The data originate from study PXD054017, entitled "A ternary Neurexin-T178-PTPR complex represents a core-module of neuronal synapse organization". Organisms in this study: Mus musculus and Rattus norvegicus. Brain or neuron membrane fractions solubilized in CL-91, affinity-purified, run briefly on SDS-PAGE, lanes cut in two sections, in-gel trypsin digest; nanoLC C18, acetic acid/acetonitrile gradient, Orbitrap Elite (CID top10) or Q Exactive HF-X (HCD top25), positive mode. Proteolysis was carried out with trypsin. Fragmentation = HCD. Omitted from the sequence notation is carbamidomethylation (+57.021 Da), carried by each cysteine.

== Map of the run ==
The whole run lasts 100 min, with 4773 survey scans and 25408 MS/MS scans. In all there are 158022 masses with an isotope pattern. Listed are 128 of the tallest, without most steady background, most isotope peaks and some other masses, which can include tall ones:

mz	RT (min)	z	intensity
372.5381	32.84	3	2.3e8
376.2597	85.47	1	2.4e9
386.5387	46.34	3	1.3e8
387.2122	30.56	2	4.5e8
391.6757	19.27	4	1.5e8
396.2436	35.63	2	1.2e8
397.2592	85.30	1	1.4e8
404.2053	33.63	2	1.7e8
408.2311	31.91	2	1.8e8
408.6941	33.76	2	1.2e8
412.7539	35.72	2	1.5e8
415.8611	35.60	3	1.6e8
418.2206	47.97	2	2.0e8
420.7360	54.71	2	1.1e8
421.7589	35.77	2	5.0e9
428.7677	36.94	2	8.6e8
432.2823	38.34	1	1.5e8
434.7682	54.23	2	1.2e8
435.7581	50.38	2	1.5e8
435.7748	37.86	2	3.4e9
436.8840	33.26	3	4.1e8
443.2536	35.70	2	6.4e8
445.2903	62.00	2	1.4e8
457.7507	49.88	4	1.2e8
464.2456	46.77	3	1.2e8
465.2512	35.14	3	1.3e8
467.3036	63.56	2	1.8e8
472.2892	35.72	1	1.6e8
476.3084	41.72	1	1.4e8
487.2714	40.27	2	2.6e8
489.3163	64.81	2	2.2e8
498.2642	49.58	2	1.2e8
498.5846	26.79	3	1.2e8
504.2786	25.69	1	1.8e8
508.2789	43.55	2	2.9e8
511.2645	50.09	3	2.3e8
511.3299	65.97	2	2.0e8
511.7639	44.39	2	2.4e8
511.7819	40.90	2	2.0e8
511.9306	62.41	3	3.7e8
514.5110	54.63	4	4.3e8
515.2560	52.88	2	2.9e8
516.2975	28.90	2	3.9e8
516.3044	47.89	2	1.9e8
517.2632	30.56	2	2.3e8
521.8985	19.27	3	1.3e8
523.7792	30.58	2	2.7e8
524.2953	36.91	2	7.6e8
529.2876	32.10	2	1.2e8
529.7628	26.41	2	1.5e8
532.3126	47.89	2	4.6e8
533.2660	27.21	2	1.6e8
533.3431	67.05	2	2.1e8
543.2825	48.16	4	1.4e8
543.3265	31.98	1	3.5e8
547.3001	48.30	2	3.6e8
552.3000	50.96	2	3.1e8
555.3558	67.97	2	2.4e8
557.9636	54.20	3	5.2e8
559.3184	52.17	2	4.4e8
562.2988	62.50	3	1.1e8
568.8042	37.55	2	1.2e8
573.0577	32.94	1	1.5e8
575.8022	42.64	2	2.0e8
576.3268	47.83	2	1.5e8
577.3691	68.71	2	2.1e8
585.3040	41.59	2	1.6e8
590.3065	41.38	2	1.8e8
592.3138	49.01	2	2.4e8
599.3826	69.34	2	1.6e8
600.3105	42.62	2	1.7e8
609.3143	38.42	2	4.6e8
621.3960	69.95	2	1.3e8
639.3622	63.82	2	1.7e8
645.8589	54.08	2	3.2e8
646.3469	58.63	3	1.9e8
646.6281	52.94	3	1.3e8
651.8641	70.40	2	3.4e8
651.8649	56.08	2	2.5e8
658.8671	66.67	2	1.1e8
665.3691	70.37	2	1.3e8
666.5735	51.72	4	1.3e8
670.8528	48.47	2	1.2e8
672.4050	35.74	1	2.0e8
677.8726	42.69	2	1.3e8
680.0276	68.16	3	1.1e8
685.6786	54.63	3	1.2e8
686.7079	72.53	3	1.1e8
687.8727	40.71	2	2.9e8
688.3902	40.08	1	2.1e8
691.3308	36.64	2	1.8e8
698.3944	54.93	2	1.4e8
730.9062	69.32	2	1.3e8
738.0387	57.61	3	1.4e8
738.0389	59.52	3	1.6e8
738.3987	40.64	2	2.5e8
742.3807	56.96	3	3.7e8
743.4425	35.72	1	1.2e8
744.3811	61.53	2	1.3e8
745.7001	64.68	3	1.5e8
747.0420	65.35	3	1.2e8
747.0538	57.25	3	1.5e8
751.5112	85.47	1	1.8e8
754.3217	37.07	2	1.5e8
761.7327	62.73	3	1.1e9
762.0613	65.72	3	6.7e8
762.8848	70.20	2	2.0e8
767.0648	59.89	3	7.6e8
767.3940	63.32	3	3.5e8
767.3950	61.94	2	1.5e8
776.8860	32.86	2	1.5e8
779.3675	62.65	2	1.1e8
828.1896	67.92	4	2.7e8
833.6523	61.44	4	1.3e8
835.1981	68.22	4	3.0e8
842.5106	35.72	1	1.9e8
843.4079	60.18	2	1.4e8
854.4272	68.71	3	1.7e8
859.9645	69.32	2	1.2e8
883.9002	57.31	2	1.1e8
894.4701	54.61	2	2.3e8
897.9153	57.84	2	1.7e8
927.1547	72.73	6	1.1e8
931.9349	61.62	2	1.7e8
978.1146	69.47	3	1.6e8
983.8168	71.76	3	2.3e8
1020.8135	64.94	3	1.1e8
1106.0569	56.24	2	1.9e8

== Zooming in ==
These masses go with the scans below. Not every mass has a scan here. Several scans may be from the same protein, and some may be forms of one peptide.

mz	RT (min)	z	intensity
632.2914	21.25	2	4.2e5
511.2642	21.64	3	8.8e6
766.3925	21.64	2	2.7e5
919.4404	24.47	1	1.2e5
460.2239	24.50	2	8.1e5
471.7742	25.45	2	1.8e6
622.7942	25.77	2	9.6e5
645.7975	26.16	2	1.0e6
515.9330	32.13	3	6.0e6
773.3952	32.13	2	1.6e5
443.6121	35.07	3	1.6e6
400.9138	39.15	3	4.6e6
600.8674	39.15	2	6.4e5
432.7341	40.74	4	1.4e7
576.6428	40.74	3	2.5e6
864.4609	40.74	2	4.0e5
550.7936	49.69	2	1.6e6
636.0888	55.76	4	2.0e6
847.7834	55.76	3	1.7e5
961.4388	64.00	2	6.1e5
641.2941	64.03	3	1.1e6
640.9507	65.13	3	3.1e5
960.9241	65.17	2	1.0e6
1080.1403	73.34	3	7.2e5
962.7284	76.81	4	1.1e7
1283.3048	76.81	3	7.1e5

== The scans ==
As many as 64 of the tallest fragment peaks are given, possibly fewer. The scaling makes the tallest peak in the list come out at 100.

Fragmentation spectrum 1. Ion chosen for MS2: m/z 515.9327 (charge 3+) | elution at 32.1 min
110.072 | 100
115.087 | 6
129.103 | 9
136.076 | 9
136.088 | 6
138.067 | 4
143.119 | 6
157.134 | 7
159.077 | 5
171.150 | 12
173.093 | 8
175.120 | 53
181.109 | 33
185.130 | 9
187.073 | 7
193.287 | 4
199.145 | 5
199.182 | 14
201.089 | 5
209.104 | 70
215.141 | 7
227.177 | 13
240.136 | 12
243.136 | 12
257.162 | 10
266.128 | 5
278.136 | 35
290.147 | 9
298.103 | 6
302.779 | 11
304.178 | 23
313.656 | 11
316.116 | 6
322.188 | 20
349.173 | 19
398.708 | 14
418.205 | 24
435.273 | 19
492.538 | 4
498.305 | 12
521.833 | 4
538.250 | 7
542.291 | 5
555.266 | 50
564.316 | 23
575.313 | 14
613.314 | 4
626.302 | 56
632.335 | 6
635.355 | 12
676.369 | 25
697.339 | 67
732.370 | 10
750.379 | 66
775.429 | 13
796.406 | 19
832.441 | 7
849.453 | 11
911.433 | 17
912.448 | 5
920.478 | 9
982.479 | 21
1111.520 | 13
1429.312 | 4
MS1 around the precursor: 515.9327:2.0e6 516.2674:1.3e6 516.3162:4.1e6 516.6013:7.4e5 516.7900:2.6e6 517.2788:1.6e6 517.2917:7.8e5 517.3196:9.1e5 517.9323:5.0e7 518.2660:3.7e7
Ion assignments: imm(H) (110.072) | internal AL-28 (157.134) | internal AD-28 (159.077) | internal EA-28 (173.093) | y1 (175.120) | a2 (181.109) | internal AL (185.130) | internal AD (187.073) | internal LL-28 (199.182) | internal EA (201.089) | b2 (209.104) | internal LE-28 (215.141) | internal LL (227.177) | internal LE (243.136) | internal HQ (266.128) | y4(2+) (278.136) | y2 (290.147) | internal EAD-18 (298.103) | b3-18 (304.178) | y5(2+) (313.656) | internal EAD (316.116) | b3 (322.188) | y6(2+) (349.173) | y7(2+) (398.708) | y3 (418.205) | b4 (435.273) | y4 (555.266) | b5 (564.316) | y5 (626.302) | b6 (635.355) | y6 (697.339) | b7-18 (732.370) | b7 (750.379) | y7 (796.406) | b8 (849.453) | y8 (911.433) | b9 (920.478) | y9 (982.479) | y10 (1111.520)
Rank 1: HALLEADVAAHQDR
Estimated confidence: 99%
Protein: Spectrin alpha chain, non-erythrocytic 1 (Sptan1, P16086, Rattus norvegicus)

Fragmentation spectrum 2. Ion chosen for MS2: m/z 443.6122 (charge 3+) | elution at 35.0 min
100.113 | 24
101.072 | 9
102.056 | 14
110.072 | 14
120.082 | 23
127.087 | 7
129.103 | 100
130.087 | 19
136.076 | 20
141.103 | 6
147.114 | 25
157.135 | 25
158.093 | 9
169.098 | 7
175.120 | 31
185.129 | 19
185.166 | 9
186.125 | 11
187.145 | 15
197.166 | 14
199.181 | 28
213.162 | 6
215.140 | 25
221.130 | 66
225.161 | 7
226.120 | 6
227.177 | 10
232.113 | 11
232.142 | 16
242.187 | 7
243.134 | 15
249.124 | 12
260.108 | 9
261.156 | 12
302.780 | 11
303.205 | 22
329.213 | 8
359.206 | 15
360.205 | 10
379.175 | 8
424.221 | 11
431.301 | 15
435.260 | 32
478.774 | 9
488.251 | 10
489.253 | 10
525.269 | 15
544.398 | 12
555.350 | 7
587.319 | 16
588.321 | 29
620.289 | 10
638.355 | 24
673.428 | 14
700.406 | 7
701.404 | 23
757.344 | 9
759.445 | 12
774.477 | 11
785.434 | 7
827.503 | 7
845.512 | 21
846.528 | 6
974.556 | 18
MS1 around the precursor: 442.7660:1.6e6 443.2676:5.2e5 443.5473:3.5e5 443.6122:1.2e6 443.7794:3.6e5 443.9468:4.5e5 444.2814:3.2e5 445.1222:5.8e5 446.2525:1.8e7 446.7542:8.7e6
Ion assignments: imm(E) (102.056) | y1-18 (129.103) | y1-17 (130.087) | y1 (147.114) | b2-17 (225.161) | b2 (242.187) | y3 (303.205) | y4 (431.301) | y9-18(2+) (478.774) | b5 (555.350) | y6 (673.428) | y7 (774.477) | b7 (785.434) | y8-18 (827.503) | y8 (845.512) | y9 (974.556)
Rank 1: KLLEATELKGVK
Estimated confidence: 99%
Protein: Spectrin alpha chain, non-erythrocytic 1 (Sptan1, P16086, Rattus norvegicus)
Probable second peptide in the scan: ALIVEPSR (2+), giving y1 (175.120) | b2 (185.129) | y3 (359.206) | y4 (488.251) | y5 (587.319) | y6 (700.406)

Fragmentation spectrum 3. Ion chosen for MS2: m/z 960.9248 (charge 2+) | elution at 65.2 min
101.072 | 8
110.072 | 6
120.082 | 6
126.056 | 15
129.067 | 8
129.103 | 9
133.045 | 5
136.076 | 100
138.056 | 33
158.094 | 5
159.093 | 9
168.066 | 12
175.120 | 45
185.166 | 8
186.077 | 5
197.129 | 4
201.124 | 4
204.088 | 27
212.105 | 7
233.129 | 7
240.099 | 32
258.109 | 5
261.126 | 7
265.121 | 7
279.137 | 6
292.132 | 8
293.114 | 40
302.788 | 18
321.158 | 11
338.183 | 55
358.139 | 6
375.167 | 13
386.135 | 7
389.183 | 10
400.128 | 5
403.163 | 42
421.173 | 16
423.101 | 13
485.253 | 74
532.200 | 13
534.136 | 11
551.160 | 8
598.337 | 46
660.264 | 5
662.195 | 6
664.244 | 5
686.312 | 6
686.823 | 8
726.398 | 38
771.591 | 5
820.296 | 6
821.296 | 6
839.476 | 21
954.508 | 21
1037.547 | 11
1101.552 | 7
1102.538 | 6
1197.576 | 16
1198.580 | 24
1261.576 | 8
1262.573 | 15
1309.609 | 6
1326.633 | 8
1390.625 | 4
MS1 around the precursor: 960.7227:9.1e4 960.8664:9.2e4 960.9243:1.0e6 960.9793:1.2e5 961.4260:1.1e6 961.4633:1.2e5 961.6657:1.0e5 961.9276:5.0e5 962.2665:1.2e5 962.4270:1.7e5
Ion assignments: imm(Q) (101.072) | imm(F) (120.082) | imm(C(cam)) (133.045) | imm(Y) (136.076) | y1-17 (158.094) | y1 (175.120) | a2 (212.105) | b2 (240.099) | internal EQ (258.109) | internal YE-28 (265.121) | internal QY (292.132) | internal YE (293.114) | y2-17 (321.158) | y2 (338.183) | a3 (375.167) | b3-17 (386.135) | b3 (403.163) | internal QYE (421.173) | internal CM(ox)D (423.101) | y3 (485.253) | internal QCM(ox)D (551.160) | y4 (598.337) | b5 (660.264) | y10-18(2+) (686.312) | y5 (726.398) | b6 (820.296) | y6 (839.476) | y7 (954.508) | y8-64 (1037.547) | y8 (1101.552) | y9-64 (1197.576) | y9 (1261.576)
Rank 1: (pyro)-QQYEQCM(ox)DLQLFYR
Estimated confidence: 99%
Protein: Spectrin alpha chain, non-erythrocytic 1 (Sptan1, P16086, Rattus norvegicus)

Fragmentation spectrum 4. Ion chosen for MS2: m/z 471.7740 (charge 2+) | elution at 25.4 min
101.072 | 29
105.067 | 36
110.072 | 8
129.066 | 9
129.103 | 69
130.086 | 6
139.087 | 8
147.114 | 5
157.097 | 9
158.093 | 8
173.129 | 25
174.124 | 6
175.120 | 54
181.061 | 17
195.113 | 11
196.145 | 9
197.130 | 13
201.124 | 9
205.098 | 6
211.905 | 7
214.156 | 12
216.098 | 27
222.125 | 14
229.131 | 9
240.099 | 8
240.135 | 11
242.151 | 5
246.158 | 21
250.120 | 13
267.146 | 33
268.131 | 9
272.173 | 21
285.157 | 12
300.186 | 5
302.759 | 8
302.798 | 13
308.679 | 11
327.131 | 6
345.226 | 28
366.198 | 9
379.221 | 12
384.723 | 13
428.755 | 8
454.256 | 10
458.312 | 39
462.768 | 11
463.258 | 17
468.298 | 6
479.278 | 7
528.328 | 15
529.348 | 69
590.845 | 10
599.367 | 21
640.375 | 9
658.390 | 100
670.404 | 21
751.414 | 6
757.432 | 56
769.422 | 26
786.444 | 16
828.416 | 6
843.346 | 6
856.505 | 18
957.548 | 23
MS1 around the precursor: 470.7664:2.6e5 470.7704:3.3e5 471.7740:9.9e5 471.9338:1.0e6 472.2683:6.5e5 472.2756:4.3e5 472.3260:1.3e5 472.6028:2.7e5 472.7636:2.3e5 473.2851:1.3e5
Ion assignments: imm(Q) (101.072) | a1 (129.103) | b1 (157.097) | y1-17 (158.093) | y1 (175.120) | y2-17 (229.131) | y2 (246.158) | b2-18 (267.146) | b2-17 (268.131) | b2 (285.157) | y3 (345.226) | b7(2+) (384.723) | y4 (458.312) | prec-18(2+) (462.768) | prec-17(2+) (463.258) | y5 (529.348) | y6-18 (640.375) | y6 (658.390) | y7-17 (769.422) | y7 (786.444)
Rank 1: (fo)-KQEALVAR
Estimated confidence: 85%
Protein: Spectrin alpha chain, non-erythrocytic 1 (Sptan1, P16086, Rattus norvegicus)

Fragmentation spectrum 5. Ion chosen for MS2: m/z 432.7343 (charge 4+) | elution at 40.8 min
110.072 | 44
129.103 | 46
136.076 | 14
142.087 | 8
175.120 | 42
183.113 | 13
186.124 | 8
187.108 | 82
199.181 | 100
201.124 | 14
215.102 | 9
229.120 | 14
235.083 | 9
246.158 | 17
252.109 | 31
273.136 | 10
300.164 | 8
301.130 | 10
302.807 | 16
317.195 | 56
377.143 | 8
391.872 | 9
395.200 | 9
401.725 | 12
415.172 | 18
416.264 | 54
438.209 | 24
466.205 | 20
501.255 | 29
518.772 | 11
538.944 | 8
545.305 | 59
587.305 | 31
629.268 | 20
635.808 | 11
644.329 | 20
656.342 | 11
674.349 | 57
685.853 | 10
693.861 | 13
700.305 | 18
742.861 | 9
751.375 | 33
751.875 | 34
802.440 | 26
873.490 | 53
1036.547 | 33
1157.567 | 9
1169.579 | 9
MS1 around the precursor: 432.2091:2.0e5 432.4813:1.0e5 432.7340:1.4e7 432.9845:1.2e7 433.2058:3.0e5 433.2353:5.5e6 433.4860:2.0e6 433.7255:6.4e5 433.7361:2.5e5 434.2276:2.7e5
Ion assignments: imm(H) (110.072) | imm(Y) (136.076) | y1 (175.120) | internal DV-28 (187.108) | a2 (199.181) | internal ID-28 (201.124) | internal DV (215.102) | internal ID (229.120) | y2 (246.158) | internal NH (252.109) | internal HY-28 (273.136) | y3-17 (300.164) | internal HY (301.130) | y3 (317.195) | y10(3+) (391.872) | y7(2+) (401.725) | internal NHY (415.172) | y4 (416.264) | internal DVNH (466.205) | y13(3+) (501.255) | y9(2+) (518.772) | y14(3+) (538.944) | y5 (545.305) | y10(2+) (587.305) | y11-17(2+) (635.808) | y11(2+) (644.329) | y6-18 (656.342) | y6 (674.349) | y12(2+) (693.861) | y13-17(2+) (742.861) | y13(2+) (751.375) | y13(2+) M+1 (751.875) | y7 (802.440) | y8 (873.490) | y9 (1036.547)
Rank 1: LIDVNHYAKEEVAAR
Estimated confidence: 99%
Protein: Spectrin alpha chain, non-erythrocytic 1 (Sptan1, P16086, Rattus norvegicus)

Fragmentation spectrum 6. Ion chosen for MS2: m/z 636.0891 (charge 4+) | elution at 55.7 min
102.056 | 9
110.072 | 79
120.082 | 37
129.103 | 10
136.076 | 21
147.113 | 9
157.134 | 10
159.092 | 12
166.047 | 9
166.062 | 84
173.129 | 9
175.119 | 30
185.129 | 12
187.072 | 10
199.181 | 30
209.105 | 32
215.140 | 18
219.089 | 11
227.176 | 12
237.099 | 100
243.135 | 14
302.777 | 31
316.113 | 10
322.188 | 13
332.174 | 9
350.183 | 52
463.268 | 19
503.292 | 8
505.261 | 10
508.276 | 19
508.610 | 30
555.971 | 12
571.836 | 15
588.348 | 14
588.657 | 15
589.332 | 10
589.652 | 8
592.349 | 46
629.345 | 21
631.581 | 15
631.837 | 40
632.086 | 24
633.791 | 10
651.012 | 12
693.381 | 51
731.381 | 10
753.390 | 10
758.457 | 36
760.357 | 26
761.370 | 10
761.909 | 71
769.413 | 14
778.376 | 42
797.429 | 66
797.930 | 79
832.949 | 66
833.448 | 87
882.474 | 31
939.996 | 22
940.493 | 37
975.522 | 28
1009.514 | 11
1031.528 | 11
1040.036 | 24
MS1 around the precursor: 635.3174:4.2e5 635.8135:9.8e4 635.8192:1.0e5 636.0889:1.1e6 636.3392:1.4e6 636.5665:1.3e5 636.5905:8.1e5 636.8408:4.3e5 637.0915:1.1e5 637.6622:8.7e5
Ion assignments: imm(E) (102.056) | imm(H) (110.072) | internal AL-28 (157.134) | b1 (166.062) | y1 (175.119) | internal AL (185.129) | internal AD (187.072) | internal LL-28 (199.181) | a2 (209.105) | internal IT (215.140) | b2-18 (219.089) | internal LL (227.176) | b2 (237.099) | internal LE (243.135) | internal EAD (316.113) | a3 (322.188) | b6(2+) (332.174) | b3 (350.183) | b4 (463.268) | y13(3+) (508.276) | y13(3+) M+1 (508.610) | y10(2+) (571.836) | y5 (588.348) | y16(3+) (588.657) | y11(2+) (629.345) | prec-18(4+) (631.581) | prec-18(4+) M+1 (631.837) | prec-18(4+) M+2 (632.086) | y12(2+) (693.381) | y20(3+) (731.381) | y13-17(2+) (753.390) | y7 (758.457) | b7-18 (760.357) | y13(2+) (761.909) | b7 (778.376) | y14(2+) (797.429) | y14(2+) M+1 (797.930) | y15(2+) (832.949) | y15(2+) M+1 (833.448) | y16(2+) (882.474) | y17(2+) (939.996) | y17(2+) M+1 (940.493) | y18(2+) (975.522) | y19-17(2+) (1031.528) | y19(2+) (1040.036)
Rank 1: (fo)-HALLEADVAAHQDRIDGITIQAR
Estimated confidence: 85%
Protein: Spectrin alpha chain, non-erythrocytic 1 (Sptan1, P16086, Rattus norvegicus)

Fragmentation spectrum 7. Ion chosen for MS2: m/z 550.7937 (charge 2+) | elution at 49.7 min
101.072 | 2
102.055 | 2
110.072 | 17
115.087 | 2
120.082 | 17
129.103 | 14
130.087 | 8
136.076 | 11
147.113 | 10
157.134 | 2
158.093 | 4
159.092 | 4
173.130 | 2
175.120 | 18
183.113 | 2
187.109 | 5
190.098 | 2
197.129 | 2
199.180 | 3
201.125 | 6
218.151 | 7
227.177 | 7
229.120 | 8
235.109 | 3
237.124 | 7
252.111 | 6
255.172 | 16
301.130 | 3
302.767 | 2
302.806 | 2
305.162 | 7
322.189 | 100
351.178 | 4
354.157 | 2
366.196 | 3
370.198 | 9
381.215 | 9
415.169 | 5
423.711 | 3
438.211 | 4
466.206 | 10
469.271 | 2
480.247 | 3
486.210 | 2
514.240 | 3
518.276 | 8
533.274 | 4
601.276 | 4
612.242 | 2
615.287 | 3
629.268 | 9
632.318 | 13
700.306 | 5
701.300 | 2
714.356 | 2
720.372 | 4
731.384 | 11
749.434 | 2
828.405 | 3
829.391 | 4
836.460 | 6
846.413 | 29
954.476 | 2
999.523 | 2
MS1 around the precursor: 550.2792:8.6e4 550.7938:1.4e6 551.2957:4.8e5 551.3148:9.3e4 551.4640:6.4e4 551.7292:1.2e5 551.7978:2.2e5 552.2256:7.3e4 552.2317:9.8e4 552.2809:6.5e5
Ion assignments: imm(H) (110.072) | y1-18 (129.103) | y1-17 (130.087) | imm(Y) (136.076) | y1 (147.113) | y2-17 (201.125) | y2 (218.151) | a2 (227.177) | b2 (255.172) | internal VNH (351.178) | y6(2+) (366.196) | b3 (370.198) | y3 (381.215) | y7(2+) (423.711) | internal DVNH (466.206) | b4 (469.271) | y8(2+) (480.247) | internal NHYA (486.210) | internal VNHY (514.240) | y4 (518.276) | y5-17 (615.287) | y5 (632.318) | y6-17 (714.356) | b6 (720.372) | y6 (731.384) | y7-18 (828.405) | y7-17 (829.391) | y7 (846.413) | b8 (954.476)
Rank 1: (fo)-LIDVNHYAK
Estimated confidence: 80%
Protein: Spectrin alpha chain, non-erythrocytic 1 (Sptan1, P16086, Rattus norvegicus), if the peptide is right

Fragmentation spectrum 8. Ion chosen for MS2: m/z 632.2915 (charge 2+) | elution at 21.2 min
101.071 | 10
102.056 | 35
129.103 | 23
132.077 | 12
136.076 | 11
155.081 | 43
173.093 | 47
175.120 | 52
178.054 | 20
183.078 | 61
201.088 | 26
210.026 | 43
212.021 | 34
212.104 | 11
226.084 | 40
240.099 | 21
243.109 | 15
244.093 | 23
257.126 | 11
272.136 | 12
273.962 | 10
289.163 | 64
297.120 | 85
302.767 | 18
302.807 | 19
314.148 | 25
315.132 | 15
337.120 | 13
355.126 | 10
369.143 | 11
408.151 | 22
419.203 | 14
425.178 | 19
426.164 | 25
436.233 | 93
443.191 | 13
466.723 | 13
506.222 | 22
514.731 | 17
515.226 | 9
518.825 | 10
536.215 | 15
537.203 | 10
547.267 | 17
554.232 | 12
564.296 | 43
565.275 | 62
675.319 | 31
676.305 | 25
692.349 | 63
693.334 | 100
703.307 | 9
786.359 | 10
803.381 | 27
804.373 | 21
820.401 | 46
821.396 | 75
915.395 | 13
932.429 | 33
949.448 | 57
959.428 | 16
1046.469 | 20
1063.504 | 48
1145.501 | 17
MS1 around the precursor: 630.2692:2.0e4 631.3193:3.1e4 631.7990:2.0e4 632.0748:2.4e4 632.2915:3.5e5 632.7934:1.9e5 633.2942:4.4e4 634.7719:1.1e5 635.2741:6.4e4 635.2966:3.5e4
Ion assignments: imm(Q) (101.071) | a1 (102.056) | a2 (173.093) | y1 (175.120) | b2-18 (183.078) | b2 (201.088) | internal NQ (243.109) | internal QQ (257.126) | y2-17 (272.136) | y2 (289.163) | b3-18 (297.120) | internal ANQ (314.148) | b3 (315.132) | y3-17 (419.203) | b4-18 (425.178) | b4-17 (426.164) | y3 (436.233) | b4 (443.191) | y7-17(2+) (466.723) | y4-18 (547.267) | y4 (565.275) | y5-17 (676.305) | y5 (693.334) | y6-17 (804.373) | y6 (821.396) | y7-17 (932.429) | y7 (949.448) | y8-17 (1046.469) | y8 (1063.504)
Rank 1: EANQQQQ(deam)FNR
Estimated confidence: 65%
Next best: EANQQQ(deam)QFNR (prob. 20%); EANQQ(deam)QQFNR (prob. 10%)
These differ only in where the modification sits.
Protein: Spectrin alpha chain, non-erythrocytic 1 (Sptan1, P16086, Rattus norvegicus)

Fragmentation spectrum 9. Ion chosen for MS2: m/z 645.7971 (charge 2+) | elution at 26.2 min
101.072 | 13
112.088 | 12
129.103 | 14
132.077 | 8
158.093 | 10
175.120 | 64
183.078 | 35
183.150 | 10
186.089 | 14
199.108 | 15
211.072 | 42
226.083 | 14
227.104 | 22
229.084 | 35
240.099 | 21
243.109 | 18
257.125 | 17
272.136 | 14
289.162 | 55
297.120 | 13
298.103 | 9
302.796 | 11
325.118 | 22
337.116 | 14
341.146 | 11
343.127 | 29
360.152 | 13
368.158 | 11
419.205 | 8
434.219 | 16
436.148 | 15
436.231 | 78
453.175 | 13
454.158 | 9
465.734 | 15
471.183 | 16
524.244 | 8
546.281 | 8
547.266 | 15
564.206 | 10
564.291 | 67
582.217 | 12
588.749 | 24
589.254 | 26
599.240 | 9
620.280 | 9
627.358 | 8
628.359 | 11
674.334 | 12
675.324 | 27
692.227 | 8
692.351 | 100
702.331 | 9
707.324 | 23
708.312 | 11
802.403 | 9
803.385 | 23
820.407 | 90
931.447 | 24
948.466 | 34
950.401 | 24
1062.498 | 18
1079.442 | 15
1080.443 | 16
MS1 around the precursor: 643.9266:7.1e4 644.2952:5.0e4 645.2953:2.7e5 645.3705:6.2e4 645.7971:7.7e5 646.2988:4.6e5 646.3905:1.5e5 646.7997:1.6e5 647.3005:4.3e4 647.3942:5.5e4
Ion assignments: imm(Q) (101.072) | imm(R-17) (112.088) | y1-17 (158.093) | y1 (175.120) | internal AN (186.089) | b2-18 (211.072) | b2 (229.084) | internal NQ (243.109) | internal QQ (257.125) | y2-17 (272.136) | y2 (289.162) | b3-18 (325.118) | b3 (343.127) | y3-17 (419.205) | y3 (436.231) | b4-18 (453.175) | b4-17 (454.158) | b4 (471.183) | y4-18 (546.281) | y4-17 (547.266) | y4 (564.291) | b5-17 (582.217) | b5 (599.240) | y5-17 (675.324) | y5 (692.351) | y6-17 (803.385) | y6 (820.407) | y7-17 (931.447) | y7 (948.466) | y8 (1062.498)
Rank 1: (fo)-EANQQQQFNR
Estimated confidence: 85%
Protein: Spectrin alpha chain, non-erythrocytic 1 (Sptan1, P16086, Rattus norvegicus)

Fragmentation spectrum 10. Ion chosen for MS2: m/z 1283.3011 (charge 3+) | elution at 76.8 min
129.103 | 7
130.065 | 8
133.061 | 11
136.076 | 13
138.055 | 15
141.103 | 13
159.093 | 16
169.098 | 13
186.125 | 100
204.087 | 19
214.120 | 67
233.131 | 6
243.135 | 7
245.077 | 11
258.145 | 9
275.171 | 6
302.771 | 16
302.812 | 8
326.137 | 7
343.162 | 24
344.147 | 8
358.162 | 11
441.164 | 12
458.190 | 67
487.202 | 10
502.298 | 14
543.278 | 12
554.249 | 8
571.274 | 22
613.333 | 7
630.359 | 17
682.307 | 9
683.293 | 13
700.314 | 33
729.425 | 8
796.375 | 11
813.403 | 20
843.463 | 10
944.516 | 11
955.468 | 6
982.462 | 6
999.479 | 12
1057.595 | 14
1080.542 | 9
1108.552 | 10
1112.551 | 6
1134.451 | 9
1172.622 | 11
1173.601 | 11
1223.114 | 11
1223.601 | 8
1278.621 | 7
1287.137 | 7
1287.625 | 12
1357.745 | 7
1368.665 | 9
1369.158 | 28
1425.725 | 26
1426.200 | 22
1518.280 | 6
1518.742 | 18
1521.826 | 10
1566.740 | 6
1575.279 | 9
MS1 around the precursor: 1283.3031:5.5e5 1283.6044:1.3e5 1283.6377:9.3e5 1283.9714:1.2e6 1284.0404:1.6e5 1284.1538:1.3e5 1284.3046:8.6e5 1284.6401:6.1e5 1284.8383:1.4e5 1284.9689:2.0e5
Ion assignments: y1-18 (129.103) | imm(Y) (136.076) | imm(W) (159.093) | a2 (186.125) | b2 (214.120) | y4-17(2+) (243.135) | internal ED (245.077) | y2-17 (258.145) | y2 (275.171) | b3-17 (326.137) | b3 (343.162) | internal VED (344.147) | internal EDI (358.162) | b4-17 (441.164) | b4 (458.190) | internal EDIE (487.202) | y4 (502.298) | a5 (543.278) | b5-17 (554.249) | b5 (571.274) | y5-17 (613.333) | y5 (630.359) | b6-18 (682.307) | b6-17 (683.293) | b6 (700.314) | y6 (729.425) | b7-17 (796.375) | b7 (813.403) | y7 (843.463) | y8 (944.516) | b8-17 (982.462) | b8 (999.479) | y9 (1057.595) | y20(2+) (1108.552) | b9 (1112.551) | y10 (1172.622) | y23-17(2+) (1278.621) | y23(2+) (1287.137) | y12 (1357.745) | y24(2+) (1368.665) | y24(2+) M+1 (1369.158)
Rank 1: NVEDIELWLYEVEGHLASDDYGKDLTNVQNLQK
Estimated confidence: 99%
Protein: Spectrin alpha chain, non-erythrocytic 1 (Sptan1, P16086, Rattus norvegicus)

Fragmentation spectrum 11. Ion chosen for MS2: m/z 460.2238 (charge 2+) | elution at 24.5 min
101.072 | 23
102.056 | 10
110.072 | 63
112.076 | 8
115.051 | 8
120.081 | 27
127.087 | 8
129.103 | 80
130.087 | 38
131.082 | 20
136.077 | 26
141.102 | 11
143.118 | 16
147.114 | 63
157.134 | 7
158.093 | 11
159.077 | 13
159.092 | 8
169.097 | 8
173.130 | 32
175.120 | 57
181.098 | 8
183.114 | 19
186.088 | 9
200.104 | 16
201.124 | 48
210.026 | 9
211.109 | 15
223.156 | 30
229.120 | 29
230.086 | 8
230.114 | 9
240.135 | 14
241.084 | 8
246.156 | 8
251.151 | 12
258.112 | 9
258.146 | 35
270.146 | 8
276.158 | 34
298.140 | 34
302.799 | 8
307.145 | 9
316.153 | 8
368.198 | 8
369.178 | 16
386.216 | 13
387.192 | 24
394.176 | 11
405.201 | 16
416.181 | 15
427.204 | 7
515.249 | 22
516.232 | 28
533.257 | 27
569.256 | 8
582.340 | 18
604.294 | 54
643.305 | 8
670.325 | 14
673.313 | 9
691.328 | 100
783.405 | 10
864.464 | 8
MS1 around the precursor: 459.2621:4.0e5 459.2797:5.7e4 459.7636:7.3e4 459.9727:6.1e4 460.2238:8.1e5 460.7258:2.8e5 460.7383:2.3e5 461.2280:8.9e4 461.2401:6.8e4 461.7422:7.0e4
Ion assignments: imm(Q) (101.072) | imm(E) (102.056) | y1-18 (129.103) | y1-17 (130.087) | internal SA-28 (131.082) | y1 (147.114) | internal SA (159.077) | internal AQ (200.104) | a2 (201.124) | b2-18 (211.109) | b2 (229.120) | internal QE-28 (230.114) | internal QE (258.112) | y2-18 (258.146) | y2 (276.158) | b3-18 (298.140) | b3 (316.153) | b4-18 (369.178) | b4 (387.192) | y3 (405.201) | internal SAQE (416.181) | b5 (515.249) | y4-17 (516.232) | y4 (533.257) | y5 (604.294) | y6-18 (673.313) | y6 (691.328)
Rank 1: (fo)-SLSAQEEK
Estimated confidence: 90%
Protein: Spectrin alpha chain, non-erythrocytic 1 (Sptan1, P16086, Rattus norvegicus)

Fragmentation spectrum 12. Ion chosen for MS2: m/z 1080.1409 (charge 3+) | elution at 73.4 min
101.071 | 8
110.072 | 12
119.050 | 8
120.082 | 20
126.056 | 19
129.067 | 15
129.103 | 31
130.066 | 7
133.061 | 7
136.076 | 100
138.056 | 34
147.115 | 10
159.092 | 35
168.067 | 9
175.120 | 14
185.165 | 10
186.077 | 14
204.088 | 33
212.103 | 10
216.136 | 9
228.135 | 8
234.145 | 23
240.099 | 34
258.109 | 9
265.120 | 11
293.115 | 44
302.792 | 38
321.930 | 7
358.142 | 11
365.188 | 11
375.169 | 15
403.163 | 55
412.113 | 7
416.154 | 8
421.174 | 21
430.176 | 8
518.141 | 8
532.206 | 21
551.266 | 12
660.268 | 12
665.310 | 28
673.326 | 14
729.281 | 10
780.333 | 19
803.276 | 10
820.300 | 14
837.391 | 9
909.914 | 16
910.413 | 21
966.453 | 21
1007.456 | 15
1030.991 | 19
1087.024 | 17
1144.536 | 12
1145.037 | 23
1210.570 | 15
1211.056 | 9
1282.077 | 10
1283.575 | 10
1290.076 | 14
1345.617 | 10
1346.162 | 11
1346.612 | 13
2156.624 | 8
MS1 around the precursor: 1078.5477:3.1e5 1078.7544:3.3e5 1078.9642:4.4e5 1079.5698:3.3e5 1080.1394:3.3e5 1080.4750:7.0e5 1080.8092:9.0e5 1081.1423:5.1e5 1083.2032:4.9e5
Compared with scan 3, the neutral mass is about 1317.57 Da heavier. Shared peaks include that scan's b2, b3, b5 and b6.
Ion assignments: imm(Q) (101.071) | imm(F) (120.082) | y1-18 (129.103) | imm(Y) (136.076) | y1 (147.115) | imm(W) (159.092) | a2 (212.103) | y2-18 (216.136) | internal QV (228.135) | y2 (234.145) | b2 (240.099) | internal EQ (258.109) | internal YE-28 (265.120) | internal YE (293.115) | y3 (365.188) | a3 (375.169) | b3 (403.163) | internal QYE (421.174) | b4 (532.206) | y4 (551.266) | b5 (660.268) | y5 (665.310) | y6 (780.333) | b6-17 (803.276) | b6 (820.300) | y14(2+) (909.914) | y14(2+) M+1 (910.413) | y15(2+) (966.453) | y8 (1007.456) | y17(2+) (1087.024) | y18(2+) (1144.536) | y18(2+) M+1 (1145.037) | y20(2+) (1290.076)
Rank 1: (pyro)-QQYEQCMDLQLFYRDTEQVDNWMSK
Estimated confidence: 99%
Protein: Spectrin alpha chain, non-erythrocytic 1 (Sptan1, P16086, Rattus norvegicus)

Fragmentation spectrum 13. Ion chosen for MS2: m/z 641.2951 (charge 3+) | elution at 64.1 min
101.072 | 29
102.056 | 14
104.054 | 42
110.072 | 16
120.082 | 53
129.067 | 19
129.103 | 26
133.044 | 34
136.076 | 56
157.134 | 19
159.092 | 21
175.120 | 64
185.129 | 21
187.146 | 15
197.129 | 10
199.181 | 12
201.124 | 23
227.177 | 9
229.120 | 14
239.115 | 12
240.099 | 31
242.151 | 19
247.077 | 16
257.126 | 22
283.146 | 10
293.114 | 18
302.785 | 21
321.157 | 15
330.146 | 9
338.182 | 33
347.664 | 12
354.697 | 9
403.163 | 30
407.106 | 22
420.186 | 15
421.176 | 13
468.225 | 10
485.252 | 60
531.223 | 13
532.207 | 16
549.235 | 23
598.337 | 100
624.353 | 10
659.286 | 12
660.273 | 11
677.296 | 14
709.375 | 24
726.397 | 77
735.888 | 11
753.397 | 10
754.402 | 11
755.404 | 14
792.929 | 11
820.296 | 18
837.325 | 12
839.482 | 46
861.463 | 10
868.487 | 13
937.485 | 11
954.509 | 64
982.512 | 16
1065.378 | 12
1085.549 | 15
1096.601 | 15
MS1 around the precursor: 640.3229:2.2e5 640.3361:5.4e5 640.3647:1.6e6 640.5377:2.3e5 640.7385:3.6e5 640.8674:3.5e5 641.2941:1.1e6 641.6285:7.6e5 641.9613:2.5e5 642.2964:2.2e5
Against scan 3, this peptide measures about 1.03 Da heavier. Shared peaks include that scan's y1, y2, y3, y4, y5, y6 and y7.
Ion assignments: a1 (101.072) | imm(E) (102.056) | imm(M) (104.054) | imm(F) (120.082) | imm(C(cam)) (133.044) | imm(Y) (136.076) | y1 (175.120) | internal DL-28 (201.124) | internal DL (229.120) | b2-18 (239.115) | b2-17 (240.099) | internal LQ (242.151) | internal MD (247.077) | b2 (257.126) | internal YE (293.114) | y2-17 (321.157) | y2 (338.182) | b3-17 (403.163) | internal CMD (407.106) | b3 (420.186) | internal QYE (421.176) | y3-17 (468.225) | y3 (485.252) | b4-18 (531.223) | b4-17 (532.207) | b4 (549.235) | y4 (598.337) | b5-18 (659.286) | b5-17 (660.273) | b5 (677.296) | y5-17 (709.375) | y5 (726.397) | b6-17 (820.296) | b6 (837.325) | y6 (839.482) | y7-17 (937.485) | y7 (954.509) | b8-18 (1065.378) | y8 (1085.549)
Rank 1: QQYEQCMDLQLFYR
Estimated confidence: 99%
Protein: Spectrin alpha chain, non-erythrocytic 1 (Sptan1, P16086, Rattus norvegicus)

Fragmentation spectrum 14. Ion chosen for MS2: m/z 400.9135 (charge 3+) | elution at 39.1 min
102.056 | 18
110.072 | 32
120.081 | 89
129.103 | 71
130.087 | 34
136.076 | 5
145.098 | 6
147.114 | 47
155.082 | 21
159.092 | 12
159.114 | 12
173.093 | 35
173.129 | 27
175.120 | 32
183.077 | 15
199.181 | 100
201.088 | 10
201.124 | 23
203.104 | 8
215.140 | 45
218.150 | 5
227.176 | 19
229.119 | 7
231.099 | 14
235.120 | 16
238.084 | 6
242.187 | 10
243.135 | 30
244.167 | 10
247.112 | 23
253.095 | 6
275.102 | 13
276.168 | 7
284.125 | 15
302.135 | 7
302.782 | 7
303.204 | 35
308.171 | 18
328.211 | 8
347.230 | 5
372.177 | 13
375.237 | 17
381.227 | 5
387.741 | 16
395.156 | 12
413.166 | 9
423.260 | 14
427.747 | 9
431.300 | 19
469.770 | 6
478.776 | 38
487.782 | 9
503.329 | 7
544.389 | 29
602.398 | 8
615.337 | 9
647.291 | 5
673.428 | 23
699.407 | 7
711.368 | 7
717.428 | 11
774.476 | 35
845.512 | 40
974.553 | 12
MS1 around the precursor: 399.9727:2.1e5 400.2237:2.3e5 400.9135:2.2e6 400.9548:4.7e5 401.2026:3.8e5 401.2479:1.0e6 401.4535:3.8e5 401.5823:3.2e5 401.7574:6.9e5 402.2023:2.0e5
Compared with scan 2, this peptide measures about 128.10 Da lighter. Shared peaks include scan 2's y1, y3, y4, y6, y7, y8 and y9.
Ion assignments: imm(E) (102.056) | y1-18 (129.103) | y1-17 (130.087) | y1 (147.114) | a2 (199.181) | b2 (227.176) | internal EAT-18 (284.125) | internal EAT (302.135) | y3 (303.204) | y6-18(2+) (328.211) | y7(2+) (387.741) | y8(2+) (423.260) | y4 (431.300) | b9-17(2+) (469.770) | y9-18(2+) (478.776) | y9(2+) (487.782) | y5 (544.389) | y6 (673.428) | y7 (774.476) | y8 (845.512) | y9 (974.553)
Rank 1: LLEATELKGVK
Estimated confidence: 99%
Protein: Spectrin alpha chain, non-erythrocytic 1 (Sptan1, P16086, Rattus norvegicus)

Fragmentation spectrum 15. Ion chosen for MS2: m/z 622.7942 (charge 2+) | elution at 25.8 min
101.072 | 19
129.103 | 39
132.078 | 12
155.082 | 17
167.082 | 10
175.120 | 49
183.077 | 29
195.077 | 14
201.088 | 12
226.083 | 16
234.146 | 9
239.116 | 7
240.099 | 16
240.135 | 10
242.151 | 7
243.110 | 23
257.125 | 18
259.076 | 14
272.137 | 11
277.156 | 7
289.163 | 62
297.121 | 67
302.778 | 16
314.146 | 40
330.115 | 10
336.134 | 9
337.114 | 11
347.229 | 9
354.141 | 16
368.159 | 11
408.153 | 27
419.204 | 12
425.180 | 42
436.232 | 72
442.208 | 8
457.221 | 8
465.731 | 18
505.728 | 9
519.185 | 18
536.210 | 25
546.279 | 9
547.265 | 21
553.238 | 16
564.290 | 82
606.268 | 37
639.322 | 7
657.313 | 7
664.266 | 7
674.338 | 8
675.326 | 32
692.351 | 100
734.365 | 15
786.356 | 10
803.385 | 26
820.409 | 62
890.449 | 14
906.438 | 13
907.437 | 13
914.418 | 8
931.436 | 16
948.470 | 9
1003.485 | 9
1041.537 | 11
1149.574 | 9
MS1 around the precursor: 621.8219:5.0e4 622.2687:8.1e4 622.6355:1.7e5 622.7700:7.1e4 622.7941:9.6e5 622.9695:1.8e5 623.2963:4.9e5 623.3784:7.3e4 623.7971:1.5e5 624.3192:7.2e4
Relative to scan 9, this peptide measures about 46.01 Da lighter. The peaks in common include scan 9's y1, y2, y3, y4, y5, y6 and y7. Moved by the same mass: that scan's b2 to 183.077, b3 to 297.121, b4 to 425.180, b5 to 553.238.
Ion assignments: imm(Q) (101.072) | a2 (155.082) | y1 (175.120) | b2 (183.077) | internal NQ (243.110) | internal QQ (257.125) | y2-17 (272.137) | y2 (289.163) | b3 (297.121) | internal ANQ (314.146) | b4-17 (408.153) | y3-17 (419.204) | b4 (425.180) | y3 (436.232) | internal ANQQ (442.208) | b5-17 (536.210) | y4-18 (546.279) | y4-17 (547.265) | b5 (553.238) | y4 (564.290) | b6-17 (664.266) | y5-17 (675.326) | y5 (692.351) | y6-17 (803.385) | y6 (820.409) | y7-17 (931.436) | y7 (948.470)
Rank 1: (pyro)-EANQQQQFNR
Estimated confidence: 75%
Protein: Spectrin alpha chain, non-erythrocytic 1 (Sptan1, P16086, Rattus norvegicus), if the peptide is right

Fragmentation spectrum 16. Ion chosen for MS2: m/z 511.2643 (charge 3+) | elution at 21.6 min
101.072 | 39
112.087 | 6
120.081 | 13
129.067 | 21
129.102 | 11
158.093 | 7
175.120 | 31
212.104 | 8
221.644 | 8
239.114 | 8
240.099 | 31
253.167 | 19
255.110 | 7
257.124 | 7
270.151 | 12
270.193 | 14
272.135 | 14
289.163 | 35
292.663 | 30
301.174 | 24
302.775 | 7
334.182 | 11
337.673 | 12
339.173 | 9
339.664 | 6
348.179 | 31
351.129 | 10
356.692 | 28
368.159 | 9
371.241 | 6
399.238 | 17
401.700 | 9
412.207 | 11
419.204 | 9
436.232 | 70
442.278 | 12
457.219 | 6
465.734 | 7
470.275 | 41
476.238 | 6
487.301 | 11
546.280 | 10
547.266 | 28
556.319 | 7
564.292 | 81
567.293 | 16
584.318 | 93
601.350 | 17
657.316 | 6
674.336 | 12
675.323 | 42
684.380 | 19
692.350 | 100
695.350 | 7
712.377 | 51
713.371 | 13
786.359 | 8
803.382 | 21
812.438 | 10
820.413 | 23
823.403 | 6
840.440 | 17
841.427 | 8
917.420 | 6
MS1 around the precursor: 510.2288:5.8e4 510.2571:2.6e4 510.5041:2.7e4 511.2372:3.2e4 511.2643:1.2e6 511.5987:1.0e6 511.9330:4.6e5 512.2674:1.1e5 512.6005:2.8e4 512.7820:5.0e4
Compared with scan 9, the neutral mass is about 241.19 Da heavier. Recurring here: that scan's y1, y2, y3, y4, y5 and y6. Moved by the same mass: scan 9's b2 to 470.275 (b4 here), b3 to 584.318 (b5 here), b4 to 712.377 (b6 here), b5 to 840.440 (b7 here).
Ion assignments: imm(Q) (101.072) | imm(R-17) (112.087) | imm(F) (120.081) | y1-17 (158.093) | y1 (175.120) | b2-17 (253.167) | internal QQ (257.124) | b2 (270.193) | y2-17 (272.135) | y2 (289.163) | b5(2+) (292.663) | b6-17(2+) (348.179) | b6(2+) (356.692) | a3 (371.241) | b3 (399.238) | b7-17(2+) (412.207) | y3-17 (419.204) | y3 (436.232) | a4 (442.278) | b4 (470.275) | b8-17(2+) (476.238) | y4-18 (546.280) | y4-17 (547.266) | a5 (556.319) | y4 (564.292) | b5-17 (567.293) | b5 (584.318) | y5-17 (675.323) | a6 (684.380) | y5 (692.350) | b6-17 (695.350) | b6 (712.377) | y6-17 (803.382) | a7 (812.438) | y6 (820.413) | b7-17 (823.403) | b7 (840.440)
Rank 1: LREANQQQQFNR
Estimated confidence: 99%
Protein: Spectrin alpha chain, non-erythrocytic 1 (Sptan1, P16086, Rattus norvegicus)

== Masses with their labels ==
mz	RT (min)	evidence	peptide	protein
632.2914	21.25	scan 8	EANQQQQ(deam)FNR (site uncertain)	Sptan1
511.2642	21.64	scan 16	LREANQQQQFNR	Sptan1
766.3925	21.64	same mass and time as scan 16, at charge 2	LREANQQQQFNR	Sptan1
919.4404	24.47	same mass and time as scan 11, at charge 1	(fo)-SLSAQEEK	Sptan1
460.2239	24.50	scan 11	(fo)-SLSAQEEK	Sptan1
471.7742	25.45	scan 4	(fo)-KQEALVAR	Sptan1
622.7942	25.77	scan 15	(pyro)-EANQQQQFNR (uncertain)	Sptan1, if the peptide is right
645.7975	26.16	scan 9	(fo)-EANQQQQFNR	Sptan1
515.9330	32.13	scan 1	HALLEADVAAHQDR	Sptan1
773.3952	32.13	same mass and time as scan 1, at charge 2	HALLEADVAAHQDR	Sptan1
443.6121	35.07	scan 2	KLLEATELKGVK	Sptan1
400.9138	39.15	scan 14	LLEATELKGVK	Sptan1
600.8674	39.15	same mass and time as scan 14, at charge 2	LLEATELKGVK	Sptan1
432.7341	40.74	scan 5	LIDVNHYAKEEVAAR	Sptan1
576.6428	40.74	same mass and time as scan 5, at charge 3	LIDVNHYAKEEVAAR	Sptan1
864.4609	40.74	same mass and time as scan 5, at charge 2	LIDVNHYAKEEVAAR	Sptan1
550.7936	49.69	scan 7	(fo)-LIDVNHYAK (uncertain)	Sptan1, if the peptide is right
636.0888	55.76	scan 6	(fo)-HALLEADVAAHQDRIDGITIQAR	Sptan1
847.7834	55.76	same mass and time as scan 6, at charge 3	(fo)-HALLEADVAAHQDRIDGITIQAR	Sptan1
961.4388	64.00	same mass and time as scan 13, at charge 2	QQYEQCMDLQLFYR	Sptan1
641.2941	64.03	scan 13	QQYEQCMDLQLFYR	Sptan1
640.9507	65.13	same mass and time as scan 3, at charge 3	(pyro)-QQYEQCM(ox)DLQLFYR	Sptan1
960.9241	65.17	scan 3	(pyro)-QQYEQCM(ox)DLQLFYR	Sptan1
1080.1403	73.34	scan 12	(pyro)-QQYEQCMDLQLFYRDTEQVDNWMSK	Sptan1
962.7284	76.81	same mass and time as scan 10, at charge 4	NVEDIELWLYEVEGHLASDDYGKDLTNVQNLQK	Sptan1
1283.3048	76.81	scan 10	NVEDIELWLYEVEGHLASDDYGKDLTNVQNLQK	Sptan1

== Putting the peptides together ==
- Scans 1, 2, 3, 4, 5, 6, 8, 9, 10, 11, 12, 13, 14 and 16: 12 peptides of Spectrin alpha chain, non-erythrocytic 1 (Sptan1, P16086, Rattus norvegicus). These scans cover residues 461-485, 515-522, 638-652, 662-718, 720-742 and 758-765 of its 2472 residues. Scans 7 and 15 may belong here too.